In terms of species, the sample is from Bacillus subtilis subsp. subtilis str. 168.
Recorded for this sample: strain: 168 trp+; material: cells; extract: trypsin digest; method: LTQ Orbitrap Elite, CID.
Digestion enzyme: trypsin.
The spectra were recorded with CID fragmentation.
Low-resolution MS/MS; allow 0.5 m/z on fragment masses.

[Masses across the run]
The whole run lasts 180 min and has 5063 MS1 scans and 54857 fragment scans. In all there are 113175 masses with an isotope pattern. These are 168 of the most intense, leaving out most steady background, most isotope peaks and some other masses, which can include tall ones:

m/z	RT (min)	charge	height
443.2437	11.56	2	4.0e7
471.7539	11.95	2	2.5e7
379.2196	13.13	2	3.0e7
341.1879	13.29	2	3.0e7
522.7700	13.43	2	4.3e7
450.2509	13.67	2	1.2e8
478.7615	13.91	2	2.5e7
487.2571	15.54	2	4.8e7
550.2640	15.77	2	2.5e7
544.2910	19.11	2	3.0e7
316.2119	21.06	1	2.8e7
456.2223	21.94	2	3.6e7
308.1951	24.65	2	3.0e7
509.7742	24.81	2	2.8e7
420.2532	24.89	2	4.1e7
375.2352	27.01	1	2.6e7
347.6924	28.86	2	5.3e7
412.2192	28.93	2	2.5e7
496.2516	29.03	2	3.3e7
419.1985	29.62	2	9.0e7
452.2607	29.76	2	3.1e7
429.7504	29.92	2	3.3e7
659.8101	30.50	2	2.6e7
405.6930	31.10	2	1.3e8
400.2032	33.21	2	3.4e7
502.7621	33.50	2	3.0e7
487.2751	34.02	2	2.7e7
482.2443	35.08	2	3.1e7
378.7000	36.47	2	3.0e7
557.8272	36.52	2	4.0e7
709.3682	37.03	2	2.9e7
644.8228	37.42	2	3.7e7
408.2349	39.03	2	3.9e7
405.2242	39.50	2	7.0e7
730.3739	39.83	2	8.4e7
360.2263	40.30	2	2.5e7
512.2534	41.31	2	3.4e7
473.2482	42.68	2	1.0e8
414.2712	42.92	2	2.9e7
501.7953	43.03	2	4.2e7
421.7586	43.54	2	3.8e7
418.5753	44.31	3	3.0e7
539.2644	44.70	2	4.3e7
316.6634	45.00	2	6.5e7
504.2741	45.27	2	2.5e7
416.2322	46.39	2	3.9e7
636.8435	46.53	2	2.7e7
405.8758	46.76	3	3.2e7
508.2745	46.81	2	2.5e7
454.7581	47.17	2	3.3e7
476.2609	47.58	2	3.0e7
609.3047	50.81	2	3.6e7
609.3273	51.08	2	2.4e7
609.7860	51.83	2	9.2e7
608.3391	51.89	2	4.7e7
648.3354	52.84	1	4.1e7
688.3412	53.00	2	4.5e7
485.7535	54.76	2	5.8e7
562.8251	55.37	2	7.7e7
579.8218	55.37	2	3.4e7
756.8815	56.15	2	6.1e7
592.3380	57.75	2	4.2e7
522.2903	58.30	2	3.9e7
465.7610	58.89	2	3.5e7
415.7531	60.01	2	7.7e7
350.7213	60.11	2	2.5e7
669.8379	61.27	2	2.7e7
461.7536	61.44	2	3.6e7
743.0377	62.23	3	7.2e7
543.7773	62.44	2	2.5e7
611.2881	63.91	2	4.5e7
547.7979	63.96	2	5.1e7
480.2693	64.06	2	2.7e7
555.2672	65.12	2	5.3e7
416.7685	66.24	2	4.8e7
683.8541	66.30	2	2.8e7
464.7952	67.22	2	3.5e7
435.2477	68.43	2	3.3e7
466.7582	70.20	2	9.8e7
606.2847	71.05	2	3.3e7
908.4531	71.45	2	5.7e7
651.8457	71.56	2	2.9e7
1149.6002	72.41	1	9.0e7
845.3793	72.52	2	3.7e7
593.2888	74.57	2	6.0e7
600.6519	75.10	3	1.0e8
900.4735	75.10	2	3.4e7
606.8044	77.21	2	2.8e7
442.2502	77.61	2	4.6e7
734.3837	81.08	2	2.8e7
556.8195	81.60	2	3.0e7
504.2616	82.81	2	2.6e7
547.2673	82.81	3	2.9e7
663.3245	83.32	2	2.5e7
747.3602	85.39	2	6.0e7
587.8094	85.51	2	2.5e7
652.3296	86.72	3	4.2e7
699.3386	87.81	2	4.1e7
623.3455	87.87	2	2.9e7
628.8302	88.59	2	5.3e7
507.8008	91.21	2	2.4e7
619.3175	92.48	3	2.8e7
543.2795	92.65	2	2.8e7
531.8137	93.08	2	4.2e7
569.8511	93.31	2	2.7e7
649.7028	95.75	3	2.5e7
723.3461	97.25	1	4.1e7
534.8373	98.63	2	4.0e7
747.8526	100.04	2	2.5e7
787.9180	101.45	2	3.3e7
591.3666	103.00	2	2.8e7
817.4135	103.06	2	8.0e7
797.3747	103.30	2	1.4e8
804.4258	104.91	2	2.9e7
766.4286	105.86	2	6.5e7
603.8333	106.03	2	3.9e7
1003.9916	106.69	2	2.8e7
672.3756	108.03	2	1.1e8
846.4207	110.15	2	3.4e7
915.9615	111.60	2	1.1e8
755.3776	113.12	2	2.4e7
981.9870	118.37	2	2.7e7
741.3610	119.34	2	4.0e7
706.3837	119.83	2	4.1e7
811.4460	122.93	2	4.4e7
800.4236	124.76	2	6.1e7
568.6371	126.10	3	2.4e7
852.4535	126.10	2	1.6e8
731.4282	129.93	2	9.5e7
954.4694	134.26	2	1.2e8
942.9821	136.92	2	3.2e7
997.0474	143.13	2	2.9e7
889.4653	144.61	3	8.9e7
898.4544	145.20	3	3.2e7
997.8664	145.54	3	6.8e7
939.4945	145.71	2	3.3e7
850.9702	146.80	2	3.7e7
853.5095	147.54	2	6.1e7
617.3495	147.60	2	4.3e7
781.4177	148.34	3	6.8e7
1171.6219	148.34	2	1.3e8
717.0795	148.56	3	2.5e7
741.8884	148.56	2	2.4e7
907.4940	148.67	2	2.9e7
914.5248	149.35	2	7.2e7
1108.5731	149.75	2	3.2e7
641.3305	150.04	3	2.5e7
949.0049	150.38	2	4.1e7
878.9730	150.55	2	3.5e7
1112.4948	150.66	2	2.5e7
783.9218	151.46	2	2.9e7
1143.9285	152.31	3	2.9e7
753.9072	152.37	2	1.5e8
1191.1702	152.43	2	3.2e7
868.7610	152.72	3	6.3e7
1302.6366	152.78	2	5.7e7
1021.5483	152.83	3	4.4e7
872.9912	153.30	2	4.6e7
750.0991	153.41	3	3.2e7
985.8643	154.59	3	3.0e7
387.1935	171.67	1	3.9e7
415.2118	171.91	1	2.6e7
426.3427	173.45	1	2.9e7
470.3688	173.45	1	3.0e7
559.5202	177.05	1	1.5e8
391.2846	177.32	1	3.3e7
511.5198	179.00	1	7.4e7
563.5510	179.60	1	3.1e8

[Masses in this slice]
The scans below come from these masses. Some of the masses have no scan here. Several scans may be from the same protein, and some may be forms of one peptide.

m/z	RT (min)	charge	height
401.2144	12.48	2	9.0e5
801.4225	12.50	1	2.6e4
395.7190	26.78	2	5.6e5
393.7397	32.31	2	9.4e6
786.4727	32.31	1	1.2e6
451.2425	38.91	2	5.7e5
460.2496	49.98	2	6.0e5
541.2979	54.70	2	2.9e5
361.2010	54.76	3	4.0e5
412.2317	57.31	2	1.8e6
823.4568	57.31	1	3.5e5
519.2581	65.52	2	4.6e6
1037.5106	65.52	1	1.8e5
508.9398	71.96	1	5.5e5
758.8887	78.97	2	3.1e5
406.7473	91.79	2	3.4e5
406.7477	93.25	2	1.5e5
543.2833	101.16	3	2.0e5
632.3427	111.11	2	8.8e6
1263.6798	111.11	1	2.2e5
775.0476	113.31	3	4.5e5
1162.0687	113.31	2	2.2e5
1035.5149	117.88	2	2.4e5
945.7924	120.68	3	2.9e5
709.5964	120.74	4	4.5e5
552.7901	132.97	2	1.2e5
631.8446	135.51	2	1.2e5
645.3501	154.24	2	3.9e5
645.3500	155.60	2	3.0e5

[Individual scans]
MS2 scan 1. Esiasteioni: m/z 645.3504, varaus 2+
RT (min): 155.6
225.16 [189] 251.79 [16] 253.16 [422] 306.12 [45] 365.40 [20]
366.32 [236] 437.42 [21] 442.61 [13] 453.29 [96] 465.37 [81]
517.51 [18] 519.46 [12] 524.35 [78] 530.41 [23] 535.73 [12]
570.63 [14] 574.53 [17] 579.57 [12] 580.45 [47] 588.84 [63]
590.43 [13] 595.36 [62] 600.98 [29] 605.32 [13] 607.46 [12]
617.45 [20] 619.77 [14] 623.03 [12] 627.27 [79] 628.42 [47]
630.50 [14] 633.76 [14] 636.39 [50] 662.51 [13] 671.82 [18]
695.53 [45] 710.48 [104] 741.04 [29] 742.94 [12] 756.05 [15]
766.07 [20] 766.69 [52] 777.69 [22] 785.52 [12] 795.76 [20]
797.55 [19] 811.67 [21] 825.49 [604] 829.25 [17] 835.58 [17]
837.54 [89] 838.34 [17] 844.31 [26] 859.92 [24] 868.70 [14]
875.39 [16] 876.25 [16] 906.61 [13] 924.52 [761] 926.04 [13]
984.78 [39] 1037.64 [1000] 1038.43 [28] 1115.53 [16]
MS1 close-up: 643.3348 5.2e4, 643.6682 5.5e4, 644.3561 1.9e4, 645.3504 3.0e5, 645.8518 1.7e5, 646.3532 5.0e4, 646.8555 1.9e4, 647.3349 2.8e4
Match: [Delta:H(2)C(2)]-ILIVDDAAFMR
Confidence: more likely than not
Source protein: Chemotaxis protein CheY (cheY, P24072), if the peptide is right
Peak annotations:
a2 225.16
b2 253.16
y2 306.12
b3 366.32
a4 437.42
y3 453.29
b4 465.37
y4 524.35
b5 580.45
y5 595.36
p-H2O 2+ 636.39
b6 695.53
y6 710.48
b7 766.69
y7 825.49
b8 837.54
y8 924.52
b9 984.78
y9 1037.64

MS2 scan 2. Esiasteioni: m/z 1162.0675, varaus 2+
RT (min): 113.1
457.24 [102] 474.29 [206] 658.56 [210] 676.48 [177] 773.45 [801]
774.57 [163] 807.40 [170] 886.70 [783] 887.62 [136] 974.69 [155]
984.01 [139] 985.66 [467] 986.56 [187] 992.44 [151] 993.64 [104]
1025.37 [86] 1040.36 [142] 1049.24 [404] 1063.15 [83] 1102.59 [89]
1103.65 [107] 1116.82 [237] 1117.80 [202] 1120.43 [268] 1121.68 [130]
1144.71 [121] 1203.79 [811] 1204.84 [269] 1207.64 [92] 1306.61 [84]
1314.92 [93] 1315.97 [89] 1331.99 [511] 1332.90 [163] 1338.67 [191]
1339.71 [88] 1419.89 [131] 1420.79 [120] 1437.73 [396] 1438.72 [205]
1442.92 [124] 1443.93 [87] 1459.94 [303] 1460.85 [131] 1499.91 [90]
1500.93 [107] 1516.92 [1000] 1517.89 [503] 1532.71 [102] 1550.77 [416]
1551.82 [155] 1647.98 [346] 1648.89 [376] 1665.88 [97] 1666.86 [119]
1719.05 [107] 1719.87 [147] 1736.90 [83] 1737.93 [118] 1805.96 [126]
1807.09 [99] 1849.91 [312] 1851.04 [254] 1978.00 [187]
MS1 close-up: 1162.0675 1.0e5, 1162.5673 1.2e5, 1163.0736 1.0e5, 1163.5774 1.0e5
Match: IIMC[Carbamidomethyl]SAMGQQSMVIDAIQAGAK
Confidence: almost certain
Source protein: Chemotaxis protein CheY (cheY, P24072)
Peak annotations:
y5-NH3 457.24
y5 474.29
y7 658.56
b6 676.48
y8 773.45
y8 isotope 774.57
b7 807.40
y9 886.70
y9 isotope 887.62
b9-H2O or y19-H2O 2+ 974.69
y10 985.66
y10 isotope 986.56
b9 992.44
y20 2+ 1049.24
b10-H2O 1102.59
b10-NH3 1103.65
y11 1116.82
y11 isotope 1117.80
b10 1120.43
y12 1203.79
y12 isotope 1204.84
b11 1207.64
y13 1331.99
y13 isotope 1332.90
b12 1338.67
b12 isotope 1339.71
b13 1437.73
b13 isotope 1438.72
y14-NH3 1442.92
y14-NH3 isotope 1443.93
y14 1459.94
y14 isotope 1460.85
y15-NH3 1499.91
y15 1516.92
y15 isotope 1517.89
b14-H2O 1532.71
b14 1550.77
b14 isotope 1551.82
y16 1647.98
y16 isotope 1648.89
b15 1665.88
b15 isotope 1666.86
y17 1719.05
b16-NH3 1719.87
b16 1736.90
y18 1805.96
y18 isotope 1807.09
b17 1849.91
b17 isotope 1851.04
b18 1978.00

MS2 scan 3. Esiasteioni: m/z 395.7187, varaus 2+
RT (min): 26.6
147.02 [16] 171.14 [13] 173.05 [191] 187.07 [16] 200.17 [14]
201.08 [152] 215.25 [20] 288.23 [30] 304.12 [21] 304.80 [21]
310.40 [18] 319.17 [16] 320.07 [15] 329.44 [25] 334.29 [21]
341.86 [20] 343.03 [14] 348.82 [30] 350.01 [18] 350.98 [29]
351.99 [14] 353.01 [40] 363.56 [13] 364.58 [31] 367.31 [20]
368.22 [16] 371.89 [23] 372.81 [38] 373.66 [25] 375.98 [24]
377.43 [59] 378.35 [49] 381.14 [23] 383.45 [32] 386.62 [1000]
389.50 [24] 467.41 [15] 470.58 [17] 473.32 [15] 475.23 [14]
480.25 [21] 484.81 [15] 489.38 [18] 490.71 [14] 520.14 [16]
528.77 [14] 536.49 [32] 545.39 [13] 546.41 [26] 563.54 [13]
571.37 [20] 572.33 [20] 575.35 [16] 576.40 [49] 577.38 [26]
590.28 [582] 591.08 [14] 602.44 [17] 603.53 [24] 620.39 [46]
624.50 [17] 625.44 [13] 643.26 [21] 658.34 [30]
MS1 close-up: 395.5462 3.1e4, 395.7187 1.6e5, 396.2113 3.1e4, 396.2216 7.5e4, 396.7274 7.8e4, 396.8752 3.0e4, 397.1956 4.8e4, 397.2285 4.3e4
Match: unidentified

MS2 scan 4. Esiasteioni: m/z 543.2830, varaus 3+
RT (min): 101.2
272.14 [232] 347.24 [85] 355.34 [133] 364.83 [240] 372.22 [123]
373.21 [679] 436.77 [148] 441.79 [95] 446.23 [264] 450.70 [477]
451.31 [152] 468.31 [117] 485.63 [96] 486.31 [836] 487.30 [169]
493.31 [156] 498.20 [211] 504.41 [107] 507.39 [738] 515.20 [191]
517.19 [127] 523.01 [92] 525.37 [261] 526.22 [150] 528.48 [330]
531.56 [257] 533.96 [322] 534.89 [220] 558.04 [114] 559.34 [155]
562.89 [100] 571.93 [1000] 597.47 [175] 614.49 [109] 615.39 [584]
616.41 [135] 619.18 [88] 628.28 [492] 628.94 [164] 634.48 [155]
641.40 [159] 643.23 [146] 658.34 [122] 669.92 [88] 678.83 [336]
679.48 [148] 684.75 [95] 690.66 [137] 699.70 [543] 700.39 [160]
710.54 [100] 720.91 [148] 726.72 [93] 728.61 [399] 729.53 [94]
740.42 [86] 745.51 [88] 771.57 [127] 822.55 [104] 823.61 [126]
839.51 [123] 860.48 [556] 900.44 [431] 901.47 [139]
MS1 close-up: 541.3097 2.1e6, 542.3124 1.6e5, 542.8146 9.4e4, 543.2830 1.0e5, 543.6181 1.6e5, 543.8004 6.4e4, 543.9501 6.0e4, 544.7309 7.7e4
Match: none found

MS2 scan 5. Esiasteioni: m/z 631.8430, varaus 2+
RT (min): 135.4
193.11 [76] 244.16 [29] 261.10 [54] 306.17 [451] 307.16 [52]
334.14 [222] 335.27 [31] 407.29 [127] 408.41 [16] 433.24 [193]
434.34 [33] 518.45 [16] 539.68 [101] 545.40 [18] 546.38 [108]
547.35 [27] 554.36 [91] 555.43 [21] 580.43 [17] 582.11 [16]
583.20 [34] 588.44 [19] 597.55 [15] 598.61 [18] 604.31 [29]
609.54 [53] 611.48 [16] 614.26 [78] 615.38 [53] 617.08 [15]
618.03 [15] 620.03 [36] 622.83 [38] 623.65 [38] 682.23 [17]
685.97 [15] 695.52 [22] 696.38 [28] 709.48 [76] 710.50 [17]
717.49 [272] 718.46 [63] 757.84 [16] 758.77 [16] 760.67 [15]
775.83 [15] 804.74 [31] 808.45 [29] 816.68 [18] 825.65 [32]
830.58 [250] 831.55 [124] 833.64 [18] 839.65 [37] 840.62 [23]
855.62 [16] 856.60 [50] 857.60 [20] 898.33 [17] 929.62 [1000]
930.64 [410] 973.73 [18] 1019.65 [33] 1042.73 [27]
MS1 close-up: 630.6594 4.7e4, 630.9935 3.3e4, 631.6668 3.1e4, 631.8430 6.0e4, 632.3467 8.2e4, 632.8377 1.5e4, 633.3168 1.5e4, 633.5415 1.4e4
Match: [Carbamidomethyl]-YIVLYFYPK
Confidence: highly likely
Source protein: Peroxiredoxin Bcp (ygaF, Q796Y8)
Peak annotations:
a1 193.11
y2 244.16
a2 306.17
b2 334.14
y3 407.29
y3 isotope 408.41
b3 433.24
b3 isotope 434.34
b4 546.38
b4 isotope 547.35
y4 554.36
y4 isotope 555.43
b5 709.48
b5 isotope 710.50
y5 717.49
y5 isotope 718.46
y6 830.58
y6 isotope 831.55
b6 856.60
b6 isotope 857.60
y7 929.62
y7 isotope 930.64
b7 1019.65
y8 1042.73

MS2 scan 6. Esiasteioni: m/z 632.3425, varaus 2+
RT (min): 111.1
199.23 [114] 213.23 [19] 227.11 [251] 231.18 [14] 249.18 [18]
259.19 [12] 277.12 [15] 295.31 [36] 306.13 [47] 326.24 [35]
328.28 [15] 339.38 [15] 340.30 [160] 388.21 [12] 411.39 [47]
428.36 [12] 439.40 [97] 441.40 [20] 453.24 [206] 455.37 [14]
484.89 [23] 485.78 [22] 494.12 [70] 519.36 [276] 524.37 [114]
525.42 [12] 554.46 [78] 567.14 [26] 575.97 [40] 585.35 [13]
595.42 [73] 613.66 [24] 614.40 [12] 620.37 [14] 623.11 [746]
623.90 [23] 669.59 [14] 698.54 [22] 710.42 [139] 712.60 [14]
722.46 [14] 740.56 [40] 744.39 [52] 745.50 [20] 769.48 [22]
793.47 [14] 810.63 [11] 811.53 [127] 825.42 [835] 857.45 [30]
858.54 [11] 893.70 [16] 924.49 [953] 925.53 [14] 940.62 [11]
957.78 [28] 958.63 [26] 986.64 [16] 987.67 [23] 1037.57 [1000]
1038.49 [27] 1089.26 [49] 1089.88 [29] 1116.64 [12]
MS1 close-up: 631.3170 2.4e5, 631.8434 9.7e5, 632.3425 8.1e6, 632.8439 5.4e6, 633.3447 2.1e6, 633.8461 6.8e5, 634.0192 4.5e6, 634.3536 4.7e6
Match: ILIVDDAAFMR
Confidence: almost certain
Source protein: Chemotaxis protein CheY (cheY, P24072)
Peak annotations:
a2 199.23
b2 227.11
y2 306.13
b3 340.30
a4 411.39
b4 439.40
y3 453.24
y9 2+ 519.36
y4 524.37
y4 isotope 525.42
b5 554.46
y10 2+ 575.97
y5 595.42
p-H2O 2+ 623.11
y6 710.42
b7 740.56
b8 811.53
y7 825.42
y8 924.49
y8 isotope 925.53
b9 958.63
y9 1037.57
y9 isotope 1038.49

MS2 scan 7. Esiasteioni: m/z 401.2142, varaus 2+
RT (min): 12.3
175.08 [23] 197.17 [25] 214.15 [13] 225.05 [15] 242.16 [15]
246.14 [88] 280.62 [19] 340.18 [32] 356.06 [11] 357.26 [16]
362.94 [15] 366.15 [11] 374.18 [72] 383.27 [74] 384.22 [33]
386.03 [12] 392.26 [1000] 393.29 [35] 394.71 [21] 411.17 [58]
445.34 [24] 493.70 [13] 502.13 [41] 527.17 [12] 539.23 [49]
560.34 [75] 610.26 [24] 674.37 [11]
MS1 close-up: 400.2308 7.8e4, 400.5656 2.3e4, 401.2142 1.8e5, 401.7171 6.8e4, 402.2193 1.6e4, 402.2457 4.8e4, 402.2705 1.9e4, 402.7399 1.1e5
Match: QIDAQAR
Confidence: almost certain
Source protein: Chemotaxis protein CheY (cheY, P24072)
Peak annotations:
y1 175.08
y2 246.14
b3-NH3 340.18
y3 374.18
p-H2O 2+ 392.26
b4-NH3 411.17
y4 445.34
b5-NH3 539.23
y5 560.34
b6-NH3 610.26

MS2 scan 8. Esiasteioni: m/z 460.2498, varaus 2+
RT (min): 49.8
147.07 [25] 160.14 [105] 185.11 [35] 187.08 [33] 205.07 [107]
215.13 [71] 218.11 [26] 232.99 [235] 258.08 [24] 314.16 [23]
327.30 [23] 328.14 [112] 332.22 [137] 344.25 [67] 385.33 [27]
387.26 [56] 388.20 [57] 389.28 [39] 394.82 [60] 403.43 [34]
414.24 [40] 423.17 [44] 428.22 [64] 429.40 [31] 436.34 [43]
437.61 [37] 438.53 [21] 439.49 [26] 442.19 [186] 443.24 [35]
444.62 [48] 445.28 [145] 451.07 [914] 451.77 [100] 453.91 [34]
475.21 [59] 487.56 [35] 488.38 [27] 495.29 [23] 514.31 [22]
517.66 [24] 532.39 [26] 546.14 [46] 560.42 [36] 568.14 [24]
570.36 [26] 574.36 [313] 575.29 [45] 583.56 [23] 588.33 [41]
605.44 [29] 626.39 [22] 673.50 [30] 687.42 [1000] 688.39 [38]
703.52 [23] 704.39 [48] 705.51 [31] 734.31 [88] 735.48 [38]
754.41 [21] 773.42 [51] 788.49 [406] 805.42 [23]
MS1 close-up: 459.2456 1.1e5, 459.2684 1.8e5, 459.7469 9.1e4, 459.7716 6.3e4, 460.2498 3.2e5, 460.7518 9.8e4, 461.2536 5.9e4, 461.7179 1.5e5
Match: MTIEIGQK
Confidence: almost certain
Source protein: Peroxiredoxin Bcp (ygaF, Q796Y8)
Peak annotations:
y1 147.07
a2 205.07
b2-H2O 215.13
b2 232.99
y3-H2O 314.16
b3-H2O 328.14
y3 332.22
y4-NH3 428.22
y4 445.28
p-H2O 2+ 451.07
b4 475.21
b5-H2O 570.36
y5 574.36
y5 isotope 575.29
b5 588.33
y6 687.42
y6 isotope 688.39
b7 773.42
y7 788.49

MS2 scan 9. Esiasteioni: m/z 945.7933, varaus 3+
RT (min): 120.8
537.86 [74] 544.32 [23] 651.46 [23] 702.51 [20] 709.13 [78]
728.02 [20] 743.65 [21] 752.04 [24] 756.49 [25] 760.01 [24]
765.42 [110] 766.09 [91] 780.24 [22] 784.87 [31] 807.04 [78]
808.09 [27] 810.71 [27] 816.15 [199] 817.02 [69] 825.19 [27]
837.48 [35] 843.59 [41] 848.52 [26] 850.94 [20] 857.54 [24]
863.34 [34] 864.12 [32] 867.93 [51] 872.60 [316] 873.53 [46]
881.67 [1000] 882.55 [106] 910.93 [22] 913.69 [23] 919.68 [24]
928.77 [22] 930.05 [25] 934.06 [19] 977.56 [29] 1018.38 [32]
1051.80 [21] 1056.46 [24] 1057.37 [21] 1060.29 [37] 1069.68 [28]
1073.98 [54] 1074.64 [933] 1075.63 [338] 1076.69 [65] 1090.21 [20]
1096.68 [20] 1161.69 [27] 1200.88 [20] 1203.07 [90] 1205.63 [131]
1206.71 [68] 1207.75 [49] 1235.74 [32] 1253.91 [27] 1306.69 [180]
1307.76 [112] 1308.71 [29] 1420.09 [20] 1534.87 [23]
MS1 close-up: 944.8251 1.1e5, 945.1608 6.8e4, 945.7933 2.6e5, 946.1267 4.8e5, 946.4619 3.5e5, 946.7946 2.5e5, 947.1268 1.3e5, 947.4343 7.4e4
Match: YKEHSPDLVTMDITMPEMDGITALK
Confidence: highly likely
Source protein: Chemotaxis protein CheY (cheY, P24072)
Peak annotations:
b13 2+ 765.42
b14 2+ 816.15
y8 848.52
b7 857.54
b15-H2O 2+ 872.60
b15 2+ 881.67
b16 2+ 930.05
y9 977.56
b9 1069.68
y10 1074.64
y10 isotope 1075.63
y11 1205.63
y11 isotope 1206.71
y12 1306.69
y12 isotope 1307.76
y14 1534.87

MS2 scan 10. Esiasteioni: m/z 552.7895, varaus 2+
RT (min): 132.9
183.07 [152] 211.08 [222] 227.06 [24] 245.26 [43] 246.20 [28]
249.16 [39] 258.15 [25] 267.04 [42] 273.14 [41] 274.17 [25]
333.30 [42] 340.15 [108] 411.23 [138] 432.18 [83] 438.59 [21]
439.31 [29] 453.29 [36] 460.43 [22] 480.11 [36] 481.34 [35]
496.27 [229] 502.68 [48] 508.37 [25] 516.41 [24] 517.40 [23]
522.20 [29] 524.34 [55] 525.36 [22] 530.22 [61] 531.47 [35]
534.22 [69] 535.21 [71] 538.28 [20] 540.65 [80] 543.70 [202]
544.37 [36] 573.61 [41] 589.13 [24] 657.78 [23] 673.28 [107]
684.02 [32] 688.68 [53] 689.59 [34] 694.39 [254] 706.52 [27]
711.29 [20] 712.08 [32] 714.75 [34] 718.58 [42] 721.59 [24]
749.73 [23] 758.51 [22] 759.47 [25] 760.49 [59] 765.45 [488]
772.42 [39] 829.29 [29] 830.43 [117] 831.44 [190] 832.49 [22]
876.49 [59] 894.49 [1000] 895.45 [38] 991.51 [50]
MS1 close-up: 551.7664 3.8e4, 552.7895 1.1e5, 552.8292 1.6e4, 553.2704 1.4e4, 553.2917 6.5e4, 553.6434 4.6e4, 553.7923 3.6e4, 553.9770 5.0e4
Match: no confident match

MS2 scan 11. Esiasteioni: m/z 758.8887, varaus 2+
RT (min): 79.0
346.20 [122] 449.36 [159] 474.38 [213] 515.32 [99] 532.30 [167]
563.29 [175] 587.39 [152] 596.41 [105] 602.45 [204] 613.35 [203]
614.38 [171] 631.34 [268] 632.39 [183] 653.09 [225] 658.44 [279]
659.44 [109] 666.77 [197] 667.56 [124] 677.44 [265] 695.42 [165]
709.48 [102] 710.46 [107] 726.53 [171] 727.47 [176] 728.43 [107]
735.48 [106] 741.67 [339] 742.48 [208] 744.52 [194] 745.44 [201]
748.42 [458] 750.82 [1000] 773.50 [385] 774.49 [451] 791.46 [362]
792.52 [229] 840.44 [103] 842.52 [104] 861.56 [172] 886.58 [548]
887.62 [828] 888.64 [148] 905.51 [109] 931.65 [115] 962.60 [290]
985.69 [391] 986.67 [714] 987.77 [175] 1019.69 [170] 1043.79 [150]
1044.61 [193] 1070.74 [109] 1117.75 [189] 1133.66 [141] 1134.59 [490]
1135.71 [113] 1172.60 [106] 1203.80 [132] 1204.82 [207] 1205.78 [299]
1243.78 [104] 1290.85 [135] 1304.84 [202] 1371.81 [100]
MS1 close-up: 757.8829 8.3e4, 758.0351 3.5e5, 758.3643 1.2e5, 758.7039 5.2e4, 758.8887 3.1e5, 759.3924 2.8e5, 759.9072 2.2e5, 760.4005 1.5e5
Against scan 2, the neutral mass is about 806.36 Da lighter. The peaks in common include that scan's y5, y7, y8, y9, y10 and y12. Moved by the same mass: scan 2's b12 to 532.30 (b5 here), b13 to 631.34 (b6 here), b14 to 744.52 (b7 here).
Match: GQQSMVIDAIQAGAK
Confidence: highly likely
Source protein: Chemotaxis protein CheY (cheY, P24072)
Peak annotations:
y4 346.20
y5 474.38
b5-NH3 515.32
b5 532.30
y6 587.39
y12 2+ 602.45
b6-H2O 613.35
b6 631.34
y7 658.44
y7 isotope 659.44
b7-H2O 726.53
b7-NH3 727.47
b7-NH3 isotope 728.43
b7 744.52
p-NH3 2+ 750.82
y8 773.50
b8-NH3 842.52
y9 886.58
y10 985.69
y12 1203.80

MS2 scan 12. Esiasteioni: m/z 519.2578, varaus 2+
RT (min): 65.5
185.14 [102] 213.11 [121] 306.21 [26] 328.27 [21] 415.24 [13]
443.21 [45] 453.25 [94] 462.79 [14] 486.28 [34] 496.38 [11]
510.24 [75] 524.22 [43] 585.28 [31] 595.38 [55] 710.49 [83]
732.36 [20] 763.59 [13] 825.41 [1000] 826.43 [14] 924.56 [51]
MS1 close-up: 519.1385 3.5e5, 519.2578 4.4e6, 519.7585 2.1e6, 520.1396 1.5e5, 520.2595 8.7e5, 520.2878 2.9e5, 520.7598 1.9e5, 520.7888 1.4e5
Compared with scan 6, the neutral mass is about 226.17 Da lighter. Recurring here: that scan's y2, y3, y4, y5, y6, y7 and y8. Shifted by that mass: scan 6's b4 to 213.11 (b2 here), b5 to 328.27 (b3 here), b8 to 585.28 (b6 here), b9 to 732.36 (b7 here).
Match: IVDDAAFMR
Confidence: almost certain
Source protein: Chemotaxis protein CheY (cheY, P24072)
Peak annotations:
a2 185.14
b2 213.11
y2 306.21
b3 328.27
b4 443.21
y3 453.25
a5 486.28
p-H2O 2+ 510.24
y4 524.22
b6 585.28
y5 595.38
y6 710.49
b7 732.36
y7 825.41
y7 isotope 826.43
y8 924.56

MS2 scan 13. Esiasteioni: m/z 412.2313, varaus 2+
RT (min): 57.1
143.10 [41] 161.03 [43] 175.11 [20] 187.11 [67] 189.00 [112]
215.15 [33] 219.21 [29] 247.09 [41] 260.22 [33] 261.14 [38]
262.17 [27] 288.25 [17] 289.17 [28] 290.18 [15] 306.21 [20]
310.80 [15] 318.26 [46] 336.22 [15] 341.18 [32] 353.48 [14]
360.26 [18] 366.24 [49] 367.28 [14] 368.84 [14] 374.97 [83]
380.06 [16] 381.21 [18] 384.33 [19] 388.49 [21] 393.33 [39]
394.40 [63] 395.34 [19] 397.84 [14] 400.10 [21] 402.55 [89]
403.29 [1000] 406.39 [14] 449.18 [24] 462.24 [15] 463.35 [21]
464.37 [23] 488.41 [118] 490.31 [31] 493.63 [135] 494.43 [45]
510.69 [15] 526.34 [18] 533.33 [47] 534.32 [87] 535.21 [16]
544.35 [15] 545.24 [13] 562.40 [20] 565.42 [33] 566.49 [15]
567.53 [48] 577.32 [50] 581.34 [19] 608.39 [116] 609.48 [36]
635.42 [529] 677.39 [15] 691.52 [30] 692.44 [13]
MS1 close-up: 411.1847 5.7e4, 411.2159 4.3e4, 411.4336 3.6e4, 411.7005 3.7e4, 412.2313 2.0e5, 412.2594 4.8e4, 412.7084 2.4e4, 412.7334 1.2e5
Match: STFLIDK
Confidence: almost certain
Source protein: Peroxiredoxin Bcp (ygaF, Q796Y8)
Peak annotations:
a2 161.03
b2 189.00
y3 374.97
p-H2O 2+ 403.29
b4 449.18
y4 488.41
a5 534.32
y5 635.42

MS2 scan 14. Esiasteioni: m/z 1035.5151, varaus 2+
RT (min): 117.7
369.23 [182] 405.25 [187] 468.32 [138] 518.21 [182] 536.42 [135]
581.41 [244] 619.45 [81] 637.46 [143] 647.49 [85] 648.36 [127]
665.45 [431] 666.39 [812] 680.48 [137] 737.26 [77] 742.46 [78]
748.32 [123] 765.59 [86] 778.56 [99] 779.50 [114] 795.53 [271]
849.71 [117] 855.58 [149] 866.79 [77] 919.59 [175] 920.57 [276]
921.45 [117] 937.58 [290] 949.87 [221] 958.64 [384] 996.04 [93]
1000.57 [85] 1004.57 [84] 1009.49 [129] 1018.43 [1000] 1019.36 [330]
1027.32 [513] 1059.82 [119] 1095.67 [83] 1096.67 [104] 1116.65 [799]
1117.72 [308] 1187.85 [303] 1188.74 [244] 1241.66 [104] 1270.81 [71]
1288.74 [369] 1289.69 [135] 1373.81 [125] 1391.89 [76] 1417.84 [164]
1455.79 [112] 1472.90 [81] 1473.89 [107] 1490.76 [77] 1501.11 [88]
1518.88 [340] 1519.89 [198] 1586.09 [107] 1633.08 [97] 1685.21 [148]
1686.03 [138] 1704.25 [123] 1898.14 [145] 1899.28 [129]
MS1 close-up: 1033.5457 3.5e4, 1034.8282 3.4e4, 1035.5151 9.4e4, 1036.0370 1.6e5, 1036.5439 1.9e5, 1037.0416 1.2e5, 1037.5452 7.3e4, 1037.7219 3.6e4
Match: unassigned

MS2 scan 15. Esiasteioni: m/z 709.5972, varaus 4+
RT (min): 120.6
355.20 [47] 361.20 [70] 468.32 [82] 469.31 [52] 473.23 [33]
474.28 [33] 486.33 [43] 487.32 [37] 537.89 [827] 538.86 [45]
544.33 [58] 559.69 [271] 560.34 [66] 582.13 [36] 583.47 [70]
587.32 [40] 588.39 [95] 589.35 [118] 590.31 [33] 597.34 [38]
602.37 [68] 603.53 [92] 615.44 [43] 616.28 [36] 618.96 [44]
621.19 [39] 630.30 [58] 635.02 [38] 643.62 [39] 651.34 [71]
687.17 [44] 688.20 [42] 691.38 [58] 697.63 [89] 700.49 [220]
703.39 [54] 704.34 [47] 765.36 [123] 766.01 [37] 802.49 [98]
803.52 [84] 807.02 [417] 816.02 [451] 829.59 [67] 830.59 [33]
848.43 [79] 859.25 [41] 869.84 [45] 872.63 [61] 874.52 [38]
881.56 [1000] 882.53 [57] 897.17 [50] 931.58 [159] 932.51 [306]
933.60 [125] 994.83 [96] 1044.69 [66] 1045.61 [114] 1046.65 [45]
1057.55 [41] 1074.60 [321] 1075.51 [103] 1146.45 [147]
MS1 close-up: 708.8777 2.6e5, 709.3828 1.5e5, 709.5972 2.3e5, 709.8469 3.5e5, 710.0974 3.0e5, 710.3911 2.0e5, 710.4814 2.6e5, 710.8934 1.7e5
Same neutral mass as scan 9, at another charge and at about the same time. The peaks in common include that scan's b13 2+, b14 2+, b15 2+, y8 and y10.
Match: YKEHSPDLVTMDITMPEMDGITALK
Confidence: almost certain
Source protein: Chemotaxis protein CheY (cheY, P24072)
Peak annotations:
y10 2+ 537.89
b15 3+ 588.39
y6 602.37
y11 2+ 603.53
b13 2+ 765.36
b14-H2O 2+ 807.02
b14 2+ 816.02
y8 848.43
b15 2+ 881.56
b17 2+ 994.83
y10-NH3 1057.55
y10 1074.60
y10 isotope 1075.51
b20 2+ 1146.45

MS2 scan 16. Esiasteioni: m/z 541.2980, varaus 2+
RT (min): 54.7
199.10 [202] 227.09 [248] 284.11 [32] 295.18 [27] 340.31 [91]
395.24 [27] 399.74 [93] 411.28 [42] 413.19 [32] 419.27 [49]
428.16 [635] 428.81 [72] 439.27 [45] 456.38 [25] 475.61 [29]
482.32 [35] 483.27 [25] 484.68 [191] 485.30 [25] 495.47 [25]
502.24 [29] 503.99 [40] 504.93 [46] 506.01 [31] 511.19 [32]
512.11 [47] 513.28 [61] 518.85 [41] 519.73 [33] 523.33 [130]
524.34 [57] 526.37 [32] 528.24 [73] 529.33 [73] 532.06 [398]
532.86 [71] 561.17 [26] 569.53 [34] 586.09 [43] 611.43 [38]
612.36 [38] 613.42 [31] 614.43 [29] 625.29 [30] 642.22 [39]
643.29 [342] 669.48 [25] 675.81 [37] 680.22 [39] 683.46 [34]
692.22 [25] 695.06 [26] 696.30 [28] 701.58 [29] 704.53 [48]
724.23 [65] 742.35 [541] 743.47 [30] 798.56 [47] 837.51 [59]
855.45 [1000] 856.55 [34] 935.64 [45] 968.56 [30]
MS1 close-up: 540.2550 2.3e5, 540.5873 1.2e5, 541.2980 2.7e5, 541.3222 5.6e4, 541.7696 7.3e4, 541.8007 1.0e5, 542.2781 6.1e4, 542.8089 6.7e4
Match: LLLVDDEHK
Confidence: almost certain
Source protein: Peroxiredoxin Bcp (ygaF, Q796Y8)
Peak annotations:
a2 199.10
b2 227.09
y2 284.11
b3 340.31
y3-H2O 395.24
y3 413.19
y7 2+ 428.16
b4 439.27
y8 2+ 484.68
y4-NH3 511.19
a5 526.37
y4 528.24
p-H2O 2+ 532.06
y5-H2O 625.29
y5 643.29
b6 669.48
y6 742.35
y6 isotope 743.47
b7 798.56
y7-H2O 837.51
y7 855.45
y7 isotope 856.55
b8 935.64
y8 968.56

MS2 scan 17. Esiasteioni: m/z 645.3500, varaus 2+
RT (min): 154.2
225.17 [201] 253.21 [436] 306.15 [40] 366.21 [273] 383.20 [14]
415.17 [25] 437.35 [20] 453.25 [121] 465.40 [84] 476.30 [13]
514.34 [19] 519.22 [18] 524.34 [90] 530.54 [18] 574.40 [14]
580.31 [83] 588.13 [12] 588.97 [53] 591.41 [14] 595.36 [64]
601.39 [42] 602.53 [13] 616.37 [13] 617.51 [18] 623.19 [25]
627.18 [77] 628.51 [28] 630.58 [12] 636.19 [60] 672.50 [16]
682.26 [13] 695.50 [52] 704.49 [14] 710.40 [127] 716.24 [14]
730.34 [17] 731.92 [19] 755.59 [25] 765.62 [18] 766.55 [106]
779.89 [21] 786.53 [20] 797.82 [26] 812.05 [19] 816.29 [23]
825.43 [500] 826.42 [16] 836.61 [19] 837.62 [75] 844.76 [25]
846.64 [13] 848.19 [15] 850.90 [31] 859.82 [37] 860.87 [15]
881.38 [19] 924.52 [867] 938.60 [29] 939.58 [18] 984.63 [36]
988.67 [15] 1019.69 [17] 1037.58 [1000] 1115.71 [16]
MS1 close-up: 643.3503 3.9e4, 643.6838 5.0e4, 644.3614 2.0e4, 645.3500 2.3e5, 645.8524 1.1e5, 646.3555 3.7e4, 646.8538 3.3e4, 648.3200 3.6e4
Relative to scan 6, the neutral mass is about 26.02 Da heavier. Shared peaks include scan 6's y2, y3, y4, y5, y6, y7, y8 and y9. Shifted by that mass: scan 6's b2 to 253.21, b3 to 366.21, b4 to 465.40, b5 to 580.31, b7 to 766.55.
Match: [Delta:H(2)C(2)]-ILIVDDAAFMR
Confidence: more likely than not
Source protein: Chemotaxis protein CheY (cheY, P24072), if the peptide is right
Peak annotations:
a2 225.17
b2 253.21
y2 306.15
b3 366.21
a4 437.35
y3 453.25
b4 465.40
y4 524.34
b5 580.31
y5 595.36
b6 695.50
y6 710.40
b7 766.55
y7 825.43
y7 isotope 826.42
b8 837.62
y8 924.52
b9 984.63
y9 1037.58

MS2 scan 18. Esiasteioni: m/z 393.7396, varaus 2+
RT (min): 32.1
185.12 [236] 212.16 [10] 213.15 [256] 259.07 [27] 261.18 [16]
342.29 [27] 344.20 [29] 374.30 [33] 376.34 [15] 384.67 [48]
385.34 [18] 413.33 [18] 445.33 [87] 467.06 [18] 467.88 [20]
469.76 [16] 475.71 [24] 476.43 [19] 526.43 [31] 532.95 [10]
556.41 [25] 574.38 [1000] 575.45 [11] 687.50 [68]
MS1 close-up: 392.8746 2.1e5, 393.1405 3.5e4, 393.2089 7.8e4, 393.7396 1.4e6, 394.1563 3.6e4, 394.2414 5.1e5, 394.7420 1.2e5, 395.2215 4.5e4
Match: VLEAINK
Confidence: almost certain
Source protein: Chemotaxis protein CheY (cheY, P24072)
Peak annotations:
a2 185.12
b2 213.15
y2 261.18
b3 342.29
y6 2+ 344.20
y3 374.30
b4 413.33
y4 445.33
b5 526.43
y5-H2O 556.41
y5 574.38
y5 isotope 575.45
y6 687.50

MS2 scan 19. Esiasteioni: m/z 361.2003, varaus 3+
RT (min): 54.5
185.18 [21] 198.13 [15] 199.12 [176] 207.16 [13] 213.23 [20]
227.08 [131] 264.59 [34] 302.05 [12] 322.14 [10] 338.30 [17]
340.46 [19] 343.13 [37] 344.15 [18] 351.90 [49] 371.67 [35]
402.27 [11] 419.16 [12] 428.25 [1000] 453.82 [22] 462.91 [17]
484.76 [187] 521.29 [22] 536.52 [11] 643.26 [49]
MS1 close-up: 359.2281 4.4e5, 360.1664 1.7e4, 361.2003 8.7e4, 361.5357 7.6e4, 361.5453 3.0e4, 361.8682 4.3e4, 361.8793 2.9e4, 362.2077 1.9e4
Same neutral mass as scan 16, in a different charge state and at about the same time. Shared peaks include scan 16's b2, y5, y7 2+ and y8 2+.
Match: LLLVDDEHK
Confidence: almost certain
Source protein: Peroxiredoxin Bcp (ygaF, Q796Y8)
Peak annotations:
a2 199.12
b2 227.08
y4 2+ 264.59
y6 2+ 371.67
y7 2+ 428.25
y8 2+ 484.76
y5 643.26

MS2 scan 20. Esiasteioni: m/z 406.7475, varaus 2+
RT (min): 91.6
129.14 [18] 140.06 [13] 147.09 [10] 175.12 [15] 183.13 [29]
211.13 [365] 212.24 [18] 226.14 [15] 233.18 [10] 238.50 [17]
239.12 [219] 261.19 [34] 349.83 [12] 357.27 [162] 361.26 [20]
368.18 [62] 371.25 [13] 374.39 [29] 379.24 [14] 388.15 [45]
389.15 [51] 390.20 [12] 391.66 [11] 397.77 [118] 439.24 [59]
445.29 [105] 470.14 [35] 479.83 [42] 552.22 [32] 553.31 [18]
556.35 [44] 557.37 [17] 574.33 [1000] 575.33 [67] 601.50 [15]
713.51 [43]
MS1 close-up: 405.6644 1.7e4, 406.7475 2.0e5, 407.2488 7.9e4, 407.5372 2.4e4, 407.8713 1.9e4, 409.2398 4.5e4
Match: none found

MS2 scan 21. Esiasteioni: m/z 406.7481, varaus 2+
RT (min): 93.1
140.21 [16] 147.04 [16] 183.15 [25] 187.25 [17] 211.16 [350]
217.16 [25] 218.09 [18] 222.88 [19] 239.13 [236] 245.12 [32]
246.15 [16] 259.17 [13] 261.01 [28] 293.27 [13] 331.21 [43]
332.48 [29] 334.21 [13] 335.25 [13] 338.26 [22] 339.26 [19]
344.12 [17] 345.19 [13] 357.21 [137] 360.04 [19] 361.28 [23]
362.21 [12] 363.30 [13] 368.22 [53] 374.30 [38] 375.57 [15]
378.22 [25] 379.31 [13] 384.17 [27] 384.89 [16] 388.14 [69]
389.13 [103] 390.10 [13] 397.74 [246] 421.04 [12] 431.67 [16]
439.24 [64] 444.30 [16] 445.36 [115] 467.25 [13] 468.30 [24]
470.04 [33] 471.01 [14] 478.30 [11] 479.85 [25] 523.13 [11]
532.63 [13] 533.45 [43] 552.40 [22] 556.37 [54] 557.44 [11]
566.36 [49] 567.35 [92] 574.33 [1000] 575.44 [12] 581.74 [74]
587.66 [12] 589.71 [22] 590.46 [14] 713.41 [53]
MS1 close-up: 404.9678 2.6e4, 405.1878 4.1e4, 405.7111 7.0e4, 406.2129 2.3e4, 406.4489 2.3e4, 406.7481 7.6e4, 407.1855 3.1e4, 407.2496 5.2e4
Compared with scan 18, this peptide measures about 26.02 Da heavier. Shared peaks include that scan's y2, y3, y4 and y5. Shifted by that mass: that scan's b2 to 239.13, b3 to 368.22, b4 to 439.24, b5 to 552.40.
Match: [Delta:H(2)C(2)]-VLEAINK
Confidence: about even
Source protein: Chemotaxis protein CheY (cheY, P24072), if the peptide is right
Peak annotations:
a2 211.16
b2 239.13
y2 261.01
y3-NH3 357.21
b3 368.22
y3 374.30
p-H2O 2+ 397.74
b4 439.24
y4 445.36
b5 552.40
y5-H2O 556.37
y5-H2O isotope 557.44
y5 574.33
y5 isotope 575.44

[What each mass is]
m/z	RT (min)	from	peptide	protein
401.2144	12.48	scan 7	QIDAQAR	cheY
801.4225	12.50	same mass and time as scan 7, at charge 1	QIDAQAR	cheY
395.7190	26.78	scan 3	not assigned	-
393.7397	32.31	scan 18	VLEAINK	cheY
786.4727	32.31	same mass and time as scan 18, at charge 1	VLEAINK	cheY
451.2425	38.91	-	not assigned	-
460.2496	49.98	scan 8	MTIEIGQK	ygaF
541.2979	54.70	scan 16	LLLVDDEHK	ygaF
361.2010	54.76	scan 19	LLLVDDEHK	ygaF
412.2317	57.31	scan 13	STFLIDK	ygaF
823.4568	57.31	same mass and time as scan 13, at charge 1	STFLIDK	ygaF
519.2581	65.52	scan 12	IVDDAAFMR	cheY
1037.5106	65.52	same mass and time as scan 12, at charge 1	IVDDAAFMR	cheY
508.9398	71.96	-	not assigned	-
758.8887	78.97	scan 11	GQQSMVIDAIQAGAK	cheY
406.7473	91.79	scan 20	not assigned	-
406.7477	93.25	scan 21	[Delta:H(2)C(2)]-VLEAINK (uncertain)	cheY, if the peptide is right
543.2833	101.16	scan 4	not assigned	-
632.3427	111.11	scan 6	ILIVDDAAFMR	cheY
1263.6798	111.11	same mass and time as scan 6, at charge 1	ILIVDDAAFMR	cheY
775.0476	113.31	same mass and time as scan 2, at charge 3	IIMC[Carbamidomethyl]SAMGQQSMVIDAIQAGAK	cheY
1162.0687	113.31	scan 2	IIMC[Carbamidomethyl]SAMGQQSMVIDAIQAGAK	cheY
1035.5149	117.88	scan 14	not assigned	-
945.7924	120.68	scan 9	YKEHSPDLVTMDITMPEMDGITALK	cheY
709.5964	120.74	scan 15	YKEHSPDLVTMDITMPEMDGITALK	cheY
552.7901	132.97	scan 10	not assigned	-
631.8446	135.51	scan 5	[Carbamidomethyl]-YIVLYFYPK	ygaF
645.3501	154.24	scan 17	[Delta:H(2)C(2)]-ILIVDDAAFMR (uncertain)	cheY, if the peptide is right
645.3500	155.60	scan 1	[Delta:H(2)C(2)]-ILIVDDAAFMR (uncertain)	cheY, if the peptide is right

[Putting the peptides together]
- Scans 2, 6, 7, 9, 11, 12, 15 and 18: 7 peptides of Chemotaxis protein CheY (cheY, P24072). These scans cover residues 5-15, 43-67, 71-99 and 111-117 of its 120 residues. Scans 1, 17 and 21 may belong here too.
- Scans 5, 8, 13, 16 and 19: 4 peptides of Peroxiredoxin Bcp (ygaF, Q796Y8). These scans cover residues 1-8, 31-39, 89-97 and 121-127 of its 157 residues.